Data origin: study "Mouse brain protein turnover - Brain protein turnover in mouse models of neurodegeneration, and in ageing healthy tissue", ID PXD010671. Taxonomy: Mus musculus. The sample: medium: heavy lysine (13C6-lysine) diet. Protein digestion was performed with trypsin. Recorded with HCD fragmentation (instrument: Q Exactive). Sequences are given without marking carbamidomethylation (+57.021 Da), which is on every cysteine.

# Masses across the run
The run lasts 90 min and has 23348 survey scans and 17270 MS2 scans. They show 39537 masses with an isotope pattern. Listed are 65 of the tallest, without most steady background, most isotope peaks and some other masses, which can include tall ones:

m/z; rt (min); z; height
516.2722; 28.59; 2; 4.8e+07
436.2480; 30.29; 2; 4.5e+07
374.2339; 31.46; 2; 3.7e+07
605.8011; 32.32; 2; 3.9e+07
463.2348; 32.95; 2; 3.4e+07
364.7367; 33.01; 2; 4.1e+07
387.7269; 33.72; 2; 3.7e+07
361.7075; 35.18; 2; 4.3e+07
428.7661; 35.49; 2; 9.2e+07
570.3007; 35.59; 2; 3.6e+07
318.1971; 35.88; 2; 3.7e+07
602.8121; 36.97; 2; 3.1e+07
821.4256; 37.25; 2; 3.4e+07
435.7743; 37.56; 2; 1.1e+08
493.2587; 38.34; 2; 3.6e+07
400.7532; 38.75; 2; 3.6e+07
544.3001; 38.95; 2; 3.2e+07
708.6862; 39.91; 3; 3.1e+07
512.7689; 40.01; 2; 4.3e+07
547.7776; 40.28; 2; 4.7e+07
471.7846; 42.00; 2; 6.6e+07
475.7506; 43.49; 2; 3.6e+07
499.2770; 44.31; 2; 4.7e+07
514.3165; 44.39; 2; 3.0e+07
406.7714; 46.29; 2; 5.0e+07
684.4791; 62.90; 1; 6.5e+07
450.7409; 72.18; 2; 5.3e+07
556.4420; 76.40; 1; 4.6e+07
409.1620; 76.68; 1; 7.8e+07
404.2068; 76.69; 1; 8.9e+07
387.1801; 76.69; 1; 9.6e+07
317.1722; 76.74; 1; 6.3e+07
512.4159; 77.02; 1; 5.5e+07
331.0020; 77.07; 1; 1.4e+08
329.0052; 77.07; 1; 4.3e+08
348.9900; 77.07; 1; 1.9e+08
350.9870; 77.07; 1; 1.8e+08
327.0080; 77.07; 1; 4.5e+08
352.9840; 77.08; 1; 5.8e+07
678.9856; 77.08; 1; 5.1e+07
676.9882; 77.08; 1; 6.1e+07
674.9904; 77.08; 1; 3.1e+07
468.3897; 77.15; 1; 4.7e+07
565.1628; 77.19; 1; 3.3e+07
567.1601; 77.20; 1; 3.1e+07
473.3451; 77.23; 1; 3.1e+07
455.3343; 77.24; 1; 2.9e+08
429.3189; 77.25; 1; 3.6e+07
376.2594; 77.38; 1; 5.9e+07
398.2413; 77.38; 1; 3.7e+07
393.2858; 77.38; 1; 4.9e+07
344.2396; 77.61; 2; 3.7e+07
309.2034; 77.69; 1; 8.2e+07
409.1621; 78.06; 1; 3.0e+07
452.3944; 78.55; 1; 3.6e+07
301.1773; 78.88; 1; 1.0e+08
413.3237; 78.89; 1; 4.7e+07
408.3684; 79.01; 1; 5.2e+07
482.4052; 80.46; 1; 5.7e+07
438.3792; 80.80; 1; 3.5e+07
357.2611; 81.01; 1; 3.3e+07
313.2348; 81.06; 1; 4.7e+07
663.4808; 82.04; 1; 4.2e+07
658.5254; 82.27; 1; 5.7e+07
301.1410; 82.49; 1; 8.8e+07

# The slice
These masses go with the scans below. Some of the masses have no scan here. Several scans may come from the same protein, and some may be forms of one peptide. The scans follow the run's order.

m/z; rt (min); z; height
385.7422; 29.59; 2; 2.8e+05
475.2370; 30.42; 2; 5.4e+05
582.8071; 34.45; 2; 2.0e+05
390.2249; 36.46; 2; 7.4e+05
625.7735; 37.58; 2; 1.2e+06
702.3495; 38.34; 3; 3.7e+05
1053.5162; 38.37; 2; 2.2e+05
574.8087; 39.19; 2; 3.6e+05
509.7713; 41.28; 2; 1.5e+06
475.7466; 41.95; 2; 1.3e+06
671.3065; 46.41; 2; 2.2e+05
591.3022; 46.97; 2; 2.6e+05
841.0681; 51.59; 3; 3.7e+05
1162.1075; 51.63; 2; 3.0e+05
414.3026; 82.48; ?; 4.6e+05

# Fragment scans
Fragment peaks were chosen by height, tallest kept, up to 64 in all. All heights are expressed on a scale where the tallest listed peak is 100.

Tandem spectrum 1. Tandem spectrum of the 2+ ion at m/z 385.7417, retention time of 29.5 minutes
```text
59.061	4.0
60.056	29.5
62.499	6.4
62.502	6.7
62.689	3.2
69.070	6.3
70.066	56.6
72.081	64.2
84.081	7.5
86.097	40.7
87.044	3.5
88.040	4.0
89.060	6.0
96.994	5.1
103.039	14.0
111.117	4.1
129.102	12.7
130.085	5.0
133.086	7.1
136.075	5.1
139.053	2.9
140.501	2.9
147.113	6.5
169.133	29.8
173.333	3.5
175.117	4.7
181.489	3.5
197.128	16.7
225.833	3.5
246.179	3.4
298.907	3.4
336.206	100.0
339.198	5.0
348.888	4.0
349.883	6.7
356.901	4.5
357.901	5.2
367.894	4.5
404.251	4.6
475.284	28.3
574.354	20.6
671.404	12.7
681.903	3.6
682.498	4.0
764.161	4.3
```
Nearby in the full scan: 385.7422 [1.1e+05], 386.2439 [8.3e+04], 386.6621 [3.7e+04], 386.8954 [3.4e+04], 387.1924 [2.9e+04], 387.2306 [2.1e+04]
Candidate sequences:
  VPVAASVK, firm
Protein: Rap guanine nucleotide exchange factor 4 (Rapgef4, Q9EQZ6)
Explained peaks: imm(P) (70.066), imm(V) (72.081), imm(K-NH3) (84.081), y1-H2O+ (129.102), y1-NH3+ (130.085), y1+ (147.113), a2+ (169.133), b2+ (197.128), y2+ (246.179), y7++ (336.206), y4+ (404.251), y5+ (475.284), y6+ (574.354), y7+ (671.404)

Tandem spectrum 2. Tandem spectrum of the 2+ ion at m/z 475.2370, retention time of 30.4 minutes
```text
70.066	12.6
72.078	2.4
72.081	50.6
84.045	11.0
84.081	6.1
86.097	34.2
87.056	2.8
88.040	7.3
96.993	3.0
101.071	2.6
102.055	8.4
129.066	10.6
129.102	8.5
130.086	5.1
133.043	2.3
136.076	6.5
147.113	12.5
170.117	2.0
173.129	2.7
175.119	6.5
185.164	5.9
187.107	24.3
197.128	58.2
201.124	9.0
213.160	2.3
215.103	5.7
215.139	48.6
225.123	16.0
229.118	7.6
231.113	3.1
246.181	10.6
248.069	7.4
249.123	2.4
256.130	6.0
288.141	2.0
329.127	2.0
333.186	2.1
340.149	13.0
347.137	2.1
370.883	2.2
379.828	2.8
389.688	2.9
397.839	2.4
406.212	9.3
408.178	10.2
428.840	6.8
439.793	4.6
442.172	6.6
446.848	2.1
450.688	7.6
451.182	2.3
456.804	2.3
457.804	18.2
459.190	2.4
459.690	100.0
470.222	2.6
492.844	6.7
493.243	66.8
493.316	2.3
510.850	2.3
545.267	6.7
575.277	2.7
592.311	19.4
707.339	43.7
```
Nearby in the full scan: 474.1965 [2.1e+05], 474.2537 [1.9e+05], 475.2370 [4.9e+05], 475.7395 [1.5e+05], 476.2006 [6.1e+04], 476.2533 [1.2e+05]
Candidate sequences:
  EIDVSCVK, firm
Protein: Ephrin type-B receptor 3 (Ephb3, P54754)
Explained peaks: imm(V) (72.081), imm(E-H2O) (84.045), imm(K-NH3) (84.081), imm(L/I) (86.097), imm(D) (88.040), a1+ (102.055), y1-H2O+ (129.102), y1-NH3+ (130.086), imm(C(cam)) (133.043), y1+ (147.113), int. VS (187.107), int. ID-CO (201.124), int. DV (215.103), a2+ (215.139), b2-H2O+ (225.123), int. ID (229.118), y2+ (246.181), int. SC (248.069), int. VSC-H2O (329.127), b3-H2O+ (340.149), int. VSC (347.137), y3+ (406.212), y4+ (493.243), y5+ (592.311), y6+ (707.339)

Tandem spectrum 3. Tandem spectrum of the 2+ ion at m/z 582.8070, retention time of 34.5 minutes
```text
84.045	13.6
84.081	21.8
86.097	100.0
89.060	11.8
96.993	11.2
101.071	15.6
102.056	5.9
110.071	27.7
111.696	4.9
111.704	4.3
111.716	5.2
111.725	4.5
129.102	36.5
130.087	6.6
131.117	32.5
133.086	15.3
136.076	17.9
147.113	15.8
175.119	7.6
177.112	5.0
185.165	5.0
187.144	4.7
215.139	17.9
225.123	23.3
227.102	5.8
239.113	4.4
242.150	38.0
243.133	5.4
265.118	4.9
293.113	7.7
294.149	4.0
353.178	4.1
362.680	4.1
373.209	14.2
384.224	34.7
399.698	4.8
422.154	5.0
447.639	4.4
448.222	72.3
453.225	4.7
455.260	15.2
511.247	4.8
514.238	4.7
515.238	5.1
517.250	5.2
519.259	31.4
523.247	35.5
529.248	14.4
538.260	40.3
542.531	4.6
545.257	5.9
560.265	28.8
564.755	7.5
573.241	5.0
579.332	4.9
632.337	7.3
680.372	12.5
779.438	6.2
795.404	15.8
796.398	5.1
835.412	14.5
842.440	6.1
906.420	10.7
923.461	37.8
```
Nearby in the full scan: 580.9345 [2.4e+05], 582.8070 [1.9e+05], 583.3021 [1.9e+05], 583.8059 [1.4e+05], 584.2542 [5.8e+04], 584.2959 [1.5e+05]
Candidate sequences:
  LQQYIAPGM[Oxidation]K, firm
Protein: Ephrin type-B receptor 3 (Ephb3, P54754)
Explained peaks: imm(Q-NH3) (84.045), imm(K-NH3) (84.081), imm(L/I) (86.097), imm(Q) (101.071), y1-H2O+ (129.102), y1-NH3+ (130.087), imm(Y) (136.076), y1+ (147.113), b2-NH3+ (225.123), b2+ (242.150), y2+ (294.149), b3-NH3+ (353.178), y4-CH4SO+ (384.224), y4+ (448.222), y5-CH4SO+ (455.260), y5+ (519.259), y6+ (632.337), y7+ (795.404), y8+ (923.461)

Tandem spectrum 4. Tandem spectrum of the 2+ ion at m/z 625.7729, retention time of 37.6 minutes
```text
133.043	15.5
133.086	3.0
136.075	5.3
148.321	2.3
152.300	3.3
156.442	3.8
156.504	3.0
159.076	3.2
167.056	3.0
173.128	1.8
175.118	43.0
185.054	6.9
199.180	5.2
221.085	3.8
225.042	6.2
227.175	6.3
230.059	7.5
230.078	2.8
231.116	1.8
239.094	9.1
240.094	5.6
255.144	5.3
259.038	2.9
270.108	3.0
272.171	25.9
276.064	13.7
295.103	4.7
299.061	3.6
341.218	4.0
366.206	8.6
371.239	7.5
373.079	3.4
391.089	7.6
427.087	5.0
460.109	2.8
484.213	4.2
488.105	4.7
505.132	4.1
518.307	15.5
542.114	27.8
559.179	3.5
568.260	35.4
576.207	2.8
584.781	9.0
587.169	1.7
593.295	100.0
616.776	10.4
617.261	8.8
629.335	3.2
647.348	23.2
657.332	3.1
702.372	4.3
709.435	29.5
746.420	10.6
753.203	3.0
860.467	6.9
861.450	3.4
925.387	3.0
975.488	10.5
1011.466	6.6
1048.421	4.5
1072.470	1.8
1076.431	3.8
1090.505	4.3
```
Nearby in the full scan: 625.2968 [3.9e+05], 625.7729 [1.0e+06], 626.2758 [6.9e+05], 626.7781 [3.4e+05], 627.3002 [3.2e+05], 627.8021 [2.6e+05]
Candidate sequences:
  CDDNVEFVPR, firm
Protein: Ephrin type-B receptor 3 (Ephb3, P54754) (or a close relative)
Explained peaks: a1+ (133.043), y1+ (175.118), y2-NH3+ (255.144), y2+ (272.171), b2+ (276.064), y3+ (371.239), b3-H2O+ (373.079), b3+ (391.089), b4-NH3+ (488.105), b4+ (505.132), y4+ (518.307), b5-NH3+ (587.169), p-H2O++ (616.776), p-NH3++ (617.261), y5-H2O+ (629.335), y5+ (647.348), y6+ (746.420), y7+ (860.467), y8+ (975.488), b9+ (1076.431), y9+ (1090.505)

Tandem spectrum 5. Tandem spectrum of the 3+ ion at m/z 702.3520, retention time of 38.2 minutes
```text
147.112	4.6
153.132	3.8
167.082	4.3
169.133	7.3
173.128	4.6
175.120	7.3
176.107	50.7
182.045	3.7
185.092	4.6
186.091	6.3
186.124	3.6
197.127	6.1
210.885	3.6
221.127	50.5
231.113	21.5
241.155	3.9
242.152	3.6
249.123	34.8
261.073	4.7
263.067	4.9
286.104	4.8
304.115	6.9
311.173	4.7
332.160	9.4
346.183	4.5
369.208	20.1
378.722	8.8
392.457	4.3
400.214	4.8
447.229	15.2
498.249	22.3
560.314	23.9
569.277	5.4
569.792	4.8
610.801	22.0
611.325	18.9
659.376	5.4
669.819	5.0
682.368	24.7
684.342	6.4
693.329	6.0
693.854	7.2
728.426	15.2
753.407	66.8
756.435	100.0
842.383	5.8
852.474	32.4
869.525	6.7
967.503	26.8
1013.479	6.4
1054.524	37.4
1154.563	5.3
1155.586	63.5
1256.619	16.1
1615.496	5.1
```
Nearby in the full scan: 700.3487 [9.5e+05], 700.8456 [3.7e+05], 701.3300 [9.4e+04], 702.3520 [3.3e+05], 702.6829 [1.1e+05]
Candidate sequences:
  VTQATSNASNDM[Oxidation]LPVITGNR, good
Protein: a variant or close relative of Inositol polyphosphate-4-phosphatase type I A (Inpp4a, Q9EPW0)
Explained peaks: a2+ (173.128), y1+ (175.120), b3-H2O+ (311.173), y3+ (346.183), y7++ (378.722), b4+ (400.214), y4+ (447.229), y5+ (560.314), y6+ (659.376), b7-H2O+ (684.342), y7+ (756.435), y8+ (869.525)

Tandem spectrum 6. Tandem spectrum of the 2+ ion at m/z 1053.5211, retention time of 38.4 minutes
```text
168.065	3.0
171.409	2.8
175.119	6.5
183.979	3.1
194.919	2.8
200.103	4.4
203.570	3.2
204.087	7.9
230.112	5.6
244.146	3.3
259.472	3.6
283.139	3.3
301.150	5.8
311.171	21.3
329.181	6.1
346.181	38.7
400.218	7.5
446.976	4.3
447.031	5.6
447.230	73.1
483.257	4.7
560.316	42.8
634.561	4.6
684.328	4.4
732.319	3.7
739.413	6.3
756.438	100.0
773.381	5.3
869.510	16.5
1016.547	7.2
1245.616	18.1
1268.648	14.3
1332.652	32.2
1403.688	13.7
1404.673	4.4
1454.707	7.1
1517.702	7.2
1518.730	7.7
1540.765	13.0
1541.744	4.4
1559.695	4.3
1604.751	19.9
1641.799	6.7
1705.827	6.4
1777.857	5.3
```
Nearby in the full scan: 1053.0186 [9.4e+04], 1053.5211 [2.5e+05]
Candidate sequences:
  VTQATSNASNDM[Oxidation]LPVITGNR at M+1, firm
Protein: a variant or close relative of Inositol polyphosphate-4-phosphatase type I A (Inpp4a, Q9EPW0)
Explained peaks: y1+ (175.119), int. QA (200.103), int. TQ (230.112), int. TQA-H2O (283.139), int. TQA (301.150), b3-H2O+ (311.171), b3+ (329.181), y3+ (346.181), b4+ (400.218), y4+ (447.230), b5-H2O+ (483.257), y5+ (560.316), b7-H2O+ (684.328), y7-NH3+ (739.413), y7+ (756.438), b8+ (773.381), y8+ (869.510), y9+ (1016.547), y11+ (1245.616), y12-CH4SO+ (1268.648), y12+ (1332.652), y13+ (1403.688), y15-CH4SO+ (1540.765), y15+ (1604.751), b16-NH3+ (1641.799), y16+ (1705.827)

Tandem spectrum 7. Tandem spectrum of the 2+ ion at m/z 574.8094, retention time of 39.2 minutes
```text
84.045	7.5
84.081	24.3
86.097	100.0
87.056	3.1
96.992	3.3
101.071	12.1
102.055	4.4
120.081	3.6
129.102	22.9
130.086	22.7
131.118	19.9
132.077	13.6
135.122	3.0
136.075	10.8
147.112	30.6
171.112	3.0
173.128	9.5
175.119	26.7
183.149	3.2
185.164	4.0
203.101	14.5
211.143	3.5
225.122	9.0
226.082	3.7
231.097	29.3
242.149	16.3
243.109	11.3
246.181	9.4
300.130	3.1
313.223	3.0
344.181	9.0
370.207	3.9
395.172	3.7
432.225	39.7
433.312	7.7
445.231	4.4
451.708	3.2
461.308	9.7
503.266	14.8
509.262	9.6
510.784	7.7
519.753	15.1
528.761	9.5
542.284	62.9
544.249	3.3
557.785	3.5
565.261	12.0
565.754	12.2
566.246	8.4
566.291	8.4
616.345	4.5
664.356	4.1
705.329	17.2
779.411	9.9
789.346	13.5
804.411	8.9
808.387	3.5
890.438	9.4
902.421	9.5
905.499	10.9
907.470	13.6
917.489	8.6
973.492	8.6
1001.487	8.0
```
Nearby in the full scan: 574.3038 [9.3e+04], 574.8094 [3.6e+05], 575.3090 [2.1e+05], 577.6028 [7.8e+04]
Compared with scan 3, this peptide measures about 16.00 Da lighter. The peaks in common include that scan's b2+ and y1+. Moved by the same mass: that scan's y4+ to 432.225, y5+ to 503.266, y6+ to 616.345, y7+ to 779.411, y8+ to 907.470.
Candidate sequences:
  LQQYIAPGMK, firm
Protein: Ephrin type-B receptor 3 (Ephb3, P54754)
Explained peaks: imm(Q-NH3) (84.045), imm(K-NH3) (84.081), imm(L/I) (86.097), imm(Q) (101.071), y1-H2O+ (129.102), y1-NH3+ (130.086), imm(Y) (136.075), y1+ (147.112), b2-NH3+ (225.122), b2+ (242.149), b3+ (370.207), y4+ (432.225), y5+ (503.266), p-NH3++ (566.291), y6+ (616.345), y7+ (779.411), y8-NH3+ (890.438), y8+ (907.470)

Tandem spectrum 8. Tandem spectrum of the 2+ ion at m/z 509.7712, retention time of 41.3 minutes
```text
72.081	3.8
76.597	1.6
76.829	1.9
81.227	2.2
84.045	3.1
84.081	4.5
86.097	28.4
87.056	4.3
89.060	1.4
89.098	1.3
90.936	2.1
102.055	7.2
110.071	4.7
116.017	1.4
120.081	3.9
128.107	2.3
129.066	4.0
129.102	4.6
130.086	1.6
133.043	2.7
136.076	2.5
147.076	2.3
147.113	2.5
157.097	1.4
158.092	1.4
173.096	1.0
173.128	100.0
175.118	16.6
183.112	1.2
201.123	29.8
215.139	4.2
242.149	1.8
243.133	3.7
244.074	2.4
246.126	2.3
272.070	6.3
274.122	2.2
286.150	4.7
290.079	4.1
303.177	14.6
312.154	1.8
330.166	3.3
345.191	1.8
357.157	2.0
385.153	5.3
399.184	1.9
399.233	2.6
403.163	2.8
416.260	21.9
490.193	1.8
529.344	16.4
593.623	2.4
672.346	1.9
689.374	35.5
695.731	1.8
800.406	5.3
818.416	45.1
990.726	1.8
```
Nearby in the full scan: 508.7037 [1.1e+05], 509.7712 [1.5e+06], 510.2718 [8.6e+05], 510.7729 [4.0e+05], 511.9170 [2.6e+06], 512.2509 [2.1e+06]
Candidate sequences:
  SLECIIQR, firm
Protein: Inositol polyphosphate-4-phosphatase type I A (Inpp4a, Q9EPW0)
Explained peaks: imm(E-H2O) (84.045), imm(L/I) (86.097), imm(E) (102.055), imm(C(cam)) (133.043), y1-NH3+ (158.092), a2+ (173.128), y1+ (175.118), b2-H2O+ (183.112), b2+ (201.123), int. LE-CO (215.139), int. IQ (242.149), int. LE (243.133), int. CI-CO (246.126), int. EC-H2O (272.070), int. CI (274.122), y2-NH3+ (286.150), int. EC (290.079), y2+ (303.177), b3-H2O+ (312.154), b3+ (330.166), y5++ (345.191), int. LEC-H2O (385.153), y3-NH3+ (399.233), int. LEC (403.163), y3+ (416.260), b4+ (490.193), y4+ (529.344), y5-NH3+ (672.346), y5+ (689.374), y6-H2O+ (800.406), y6+ (818.416)

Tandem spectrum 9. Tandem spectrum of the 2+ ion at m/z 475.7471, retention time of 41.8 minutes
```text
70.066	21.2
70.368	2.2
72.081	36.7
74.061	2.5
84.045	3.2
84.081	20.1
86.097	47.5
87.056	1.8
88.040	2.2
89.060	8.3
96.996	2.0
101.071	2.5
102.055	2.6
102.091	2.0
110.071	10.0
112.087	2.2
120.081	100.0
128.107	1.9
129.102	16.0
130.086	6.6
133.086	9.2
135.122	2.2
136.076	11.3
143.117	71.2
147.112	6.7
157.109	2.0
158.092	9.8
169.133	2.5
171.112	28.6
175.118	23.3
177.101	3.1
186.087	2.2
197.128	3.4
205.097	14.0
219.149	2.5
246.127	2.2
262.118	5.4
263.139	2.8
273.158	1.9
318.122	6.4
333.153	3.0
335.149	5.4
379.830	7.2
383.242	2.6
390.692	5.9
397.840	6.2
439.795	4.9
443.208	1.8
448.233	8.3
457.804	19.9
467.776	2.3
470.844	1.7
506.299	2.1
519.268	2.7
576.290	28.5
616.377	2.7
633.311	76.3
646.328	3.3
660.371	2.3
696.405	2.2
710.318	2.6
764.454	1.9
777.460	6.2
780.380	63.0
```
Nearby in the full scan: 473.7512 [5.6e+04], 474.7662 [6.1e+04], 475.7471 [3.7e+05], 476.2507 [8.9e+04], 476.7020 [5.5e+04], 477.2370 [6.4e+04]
Candidate sequences:
  AVFGGAICR, firm
Protein: Inositol polyphosphate-4-phosphatase type I A (Inpp4a, Q9EPW0)
Explained peaks: imm(V) (72.081), imm(L/I) (86.097), imm(R-NH3) (112.087), imm(F) (120.081), a2+ (143.117), y1-H2O+ (157.109), y1-NH3+ (158.092), b2+ (171.112), y1+ (175.118), int. FG-CO (177.101), int. GGA (186.087), int. FG (205.097), int. FGG (262.118), y2-NH3+ (318.122), int. FGGA (333.153), y2+ (335.149), y7++ (390.692), y3+ (448.233), y4+ (519.268), y5+ (576.290), y6+ (633.311), y7+ (780.380)

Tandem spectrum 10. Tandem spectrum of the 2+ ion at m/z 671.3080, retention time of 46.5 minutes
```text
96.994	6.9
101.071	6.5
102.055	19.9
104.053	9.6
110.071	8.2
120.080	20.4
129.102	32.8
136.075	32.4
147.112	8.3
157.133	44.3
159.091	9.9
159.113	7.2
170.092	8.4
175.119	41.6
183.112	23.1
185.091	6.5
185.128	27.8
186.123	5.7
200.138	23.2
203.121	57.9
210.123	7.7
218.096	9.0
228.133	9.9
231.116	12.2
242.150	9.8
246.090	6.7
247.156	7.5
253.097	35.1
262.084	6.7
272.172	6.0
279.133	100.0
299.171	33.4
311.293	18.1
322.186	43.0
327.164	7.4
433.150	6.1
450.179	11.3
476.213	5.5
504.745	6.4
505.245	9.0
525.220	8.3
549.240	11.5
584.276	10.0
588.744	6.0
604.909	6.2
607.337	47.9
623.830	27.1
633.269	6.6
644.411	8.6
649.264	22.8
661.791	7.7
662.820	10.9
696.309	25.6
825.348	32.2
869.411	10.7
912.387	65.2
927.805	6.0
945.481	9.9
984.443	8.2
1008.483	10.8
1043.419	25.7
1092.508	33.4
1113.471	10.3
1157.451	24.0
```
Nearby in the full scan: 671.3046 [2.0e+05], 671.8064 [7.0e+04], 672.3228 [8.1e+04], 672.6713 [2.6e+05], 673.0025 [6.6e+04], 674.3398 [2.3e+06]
Candidate sequences:
  ALNMSEFVCDR, good
Protein: Ubiquitin carboxyl-terminal hydrolase 4 (Usp4, P35123)
Explained peaks: imm(E) (102.055), imm(M) (104.053), imm(F) (120.080), a2+ (157.133), y1+ (175.119), b2+ (185.128), b3+ (299.171), y3-NH3+ (433.150), y3+ (450.179), y4+ (549.240), y5+ (696.309), y6+ (825.348), y7+ (912.387), y8+ (1043.419), y9+ (1157.451)

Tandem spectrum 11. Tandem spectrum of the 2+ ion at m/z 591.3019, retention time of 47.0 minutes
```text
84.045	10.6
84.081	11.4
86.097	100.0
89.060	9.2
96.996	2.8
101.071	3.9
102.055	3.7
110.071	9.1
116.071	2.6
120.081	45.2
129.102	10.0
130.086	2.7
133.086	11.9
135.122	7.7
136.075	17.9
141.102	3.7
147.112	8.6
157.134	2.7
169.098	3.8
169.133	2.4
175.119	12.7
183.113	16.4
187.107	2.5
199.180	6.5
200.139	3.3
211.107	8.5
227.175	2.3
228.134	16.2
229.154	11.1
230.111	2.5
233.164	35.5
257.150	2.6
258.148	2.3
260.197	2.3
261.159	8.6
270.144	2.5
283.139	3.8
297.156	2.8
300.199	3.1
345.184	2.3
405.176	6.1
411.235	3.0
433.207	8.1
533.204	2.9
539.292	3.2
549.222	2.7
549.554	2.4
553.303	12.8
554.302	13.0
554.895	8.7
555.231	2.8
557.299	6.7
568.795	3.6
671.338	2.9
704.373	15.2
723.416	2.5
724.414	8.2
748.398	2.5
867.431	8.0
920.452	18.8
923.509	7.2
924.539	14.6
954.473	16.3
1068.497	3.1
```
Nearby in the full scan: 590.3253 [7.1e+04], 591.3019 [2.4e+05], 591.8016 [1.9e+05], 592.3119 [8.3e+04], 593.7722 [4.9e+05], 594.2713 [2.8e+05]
Candidate sequences:
  LNSYFEQFK[Label:13C(6)], firm
Protein: a variant or close relative of Inositol polyphosphate-4-phosphatase type I A (Inpp4a, Q9EPW0)
Explained peaks: imm(E-H2O) (84.045), imm(L/I) (86.097), imm(Q) (101.071), imm(E) (102.055), imm(F) (120.081), y1-H2O+ (135.122), imm(Y) (136.075), a2+ (200.139), b2-NH3+ (211.107), b2+ (228.134), b3-H2O+ (297.156), y2+ (300.199), int. FEQ (405.176), y3-NH3+ (411.235), y4-H2O+ (539.292), y4+ (557.299), y5+ (704.373), y6+ (867.431), y7+ (954.473), y8+ (1068.497)

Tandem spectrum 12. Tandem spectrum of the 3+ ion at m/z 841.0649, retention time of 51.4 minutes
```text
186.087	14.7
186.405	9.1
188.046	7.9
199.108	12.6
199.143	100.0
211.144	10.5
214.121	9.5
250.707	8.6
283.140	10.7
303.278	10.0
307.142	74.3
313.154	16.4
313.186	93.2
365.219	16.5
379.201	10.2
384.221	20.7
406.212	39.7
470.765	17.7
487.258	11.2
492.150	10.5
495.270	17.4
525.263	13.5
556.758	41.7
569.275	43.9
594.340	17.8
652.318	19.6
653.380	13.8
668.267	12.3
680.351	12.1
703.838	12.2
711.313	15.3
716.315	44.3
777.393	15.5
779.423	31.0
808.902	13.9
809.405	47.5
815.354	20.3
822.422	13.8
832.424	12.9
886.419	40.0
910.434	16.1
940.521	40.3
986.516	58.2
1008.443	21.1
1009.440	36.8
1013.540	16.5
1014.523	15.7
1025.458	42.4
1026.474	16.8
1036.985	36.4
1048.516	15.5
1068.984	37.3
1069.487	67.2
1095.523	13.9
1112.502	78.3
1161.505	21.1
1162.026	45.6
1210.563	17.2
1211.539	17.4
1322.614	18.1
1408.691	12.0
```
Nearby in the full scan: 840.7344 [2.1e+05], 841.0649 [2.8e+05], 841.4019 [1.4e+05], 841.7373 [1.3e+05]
Candidate sequences:
  VVNAPIFHVN[Deamidated]SDDPEAVM[Oxidation]YVCK, tentative
  VVNAPIFHVNSDDPEAVM[Oxidation]YVCK at M+1, speculative
The extra dalton could be deamidation or an isotope peak.
Protein: 2-oxoglutarate dehydrogenase complex component E1 (Ogdh, Q60597), if the peptide is right
Explained peaks (top candidate): int. NA (186.087), b2+ (199.143), int. PI (211.144), int. NAP (283.140), y2+ (307.142), b3+ (313.186), b4+ (384.221), y3+ (406.212), int. PIFH (495.270), y9++ (556.758), y4+ (569.275), int. PIFHV (594.340), y5+ (716.315), y7-CH4SO+ (822.422), y7+ (886.419), y9-CH4SO+ (1048.516), y18++ (1069.487), y9+ (1112.502), y20++ (1162.026), y21++ (1211.539)

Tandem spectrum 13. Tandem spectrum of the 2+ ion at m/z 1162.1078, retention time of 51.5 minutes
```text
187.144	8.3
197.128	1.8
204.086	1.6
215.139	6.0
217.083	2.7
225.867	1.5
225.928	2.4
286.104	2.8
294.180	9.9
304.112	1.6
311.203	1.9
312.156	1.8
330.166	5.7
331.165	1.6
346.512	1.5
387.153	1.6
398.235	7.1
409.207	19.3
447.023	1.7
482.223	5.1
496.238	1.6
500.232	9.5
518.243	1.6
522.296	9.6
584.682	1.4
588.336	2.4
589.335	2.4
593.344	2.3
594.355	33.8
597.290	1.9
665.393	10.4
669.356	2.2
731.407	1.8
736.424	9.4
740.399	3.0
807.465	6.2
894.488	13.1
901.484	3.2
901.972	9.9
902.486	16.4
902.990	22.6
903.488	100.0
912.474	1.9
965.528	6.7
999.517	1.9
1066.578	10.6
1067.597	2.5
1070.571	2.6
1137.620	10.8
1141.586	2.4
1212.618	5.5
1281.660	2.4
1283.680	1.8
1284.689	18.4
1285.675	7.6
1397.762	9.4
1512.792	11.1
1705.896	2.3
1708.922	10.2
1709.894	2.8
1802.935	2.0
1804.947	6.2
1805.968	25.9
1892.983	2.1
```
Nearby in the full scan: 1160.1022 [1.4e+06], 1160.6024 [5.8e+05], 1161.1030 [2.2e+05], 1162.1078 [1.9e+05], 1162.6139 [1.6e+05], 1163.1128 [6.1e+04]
Candidate sequences: unassigned

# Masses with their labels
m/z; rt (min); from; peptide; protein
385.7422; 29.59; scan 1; VPVAASVK; Rapgef4
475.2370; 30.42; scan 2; EIDVSCVK; Ephb3
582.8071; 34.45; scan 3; LQQYIAPGM[Oxidation]K; Ephb3
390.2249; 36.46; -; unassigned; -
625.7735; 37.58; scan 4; CDDNVEFVPR; Ephb3 (or a close relative)
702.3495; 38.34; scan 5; VTQATSNASNDM[Oxidation]LPVITGNR; a variant or close relative of Inpp4a
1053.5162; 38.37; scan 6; VTQATSNASNDM[Oxidation]LPVITGNR at M+1; a variant or close relative of Inpp4a
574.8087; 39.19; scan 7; LQQYIAPGMK; Ephb3
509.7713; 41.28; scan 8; SLECIIQR; Inpp4a
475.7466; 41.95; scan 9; AVFGGAICR; Inpp4a
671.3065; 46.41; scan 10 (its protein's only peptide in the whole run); ALNMSEFVCDR; Usp4 (rests on one peptide)
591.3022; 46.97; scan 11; LNSYFEQFK[Label:13C(6)]; a variant or close relative of Inpp4a
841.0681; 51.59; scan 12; VVNAPIFHVN[Deamidated]SDDPEAVM[Oxidation]YVCK (uncertain); Ogdh, if the peptide is right
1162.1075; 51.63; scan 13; unassigned; -
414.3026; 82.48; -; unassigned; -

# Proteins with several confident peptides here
- Scans 2, 3, 4 and 7: 3 peptides of Ephrin type-B receptor 3 (Ephb3, P54754). These scans cover residues 387-396, 592-601 and 622-629 of its 993 residues. 1 of the peptides could also come from a close relative.
- Scans 5, 6, 8, 9 and 11: 4 peptides of Inositol polyphosphate-4-phosphatase type I A (Inpp4a, Q9EPW0) or of its close relatives.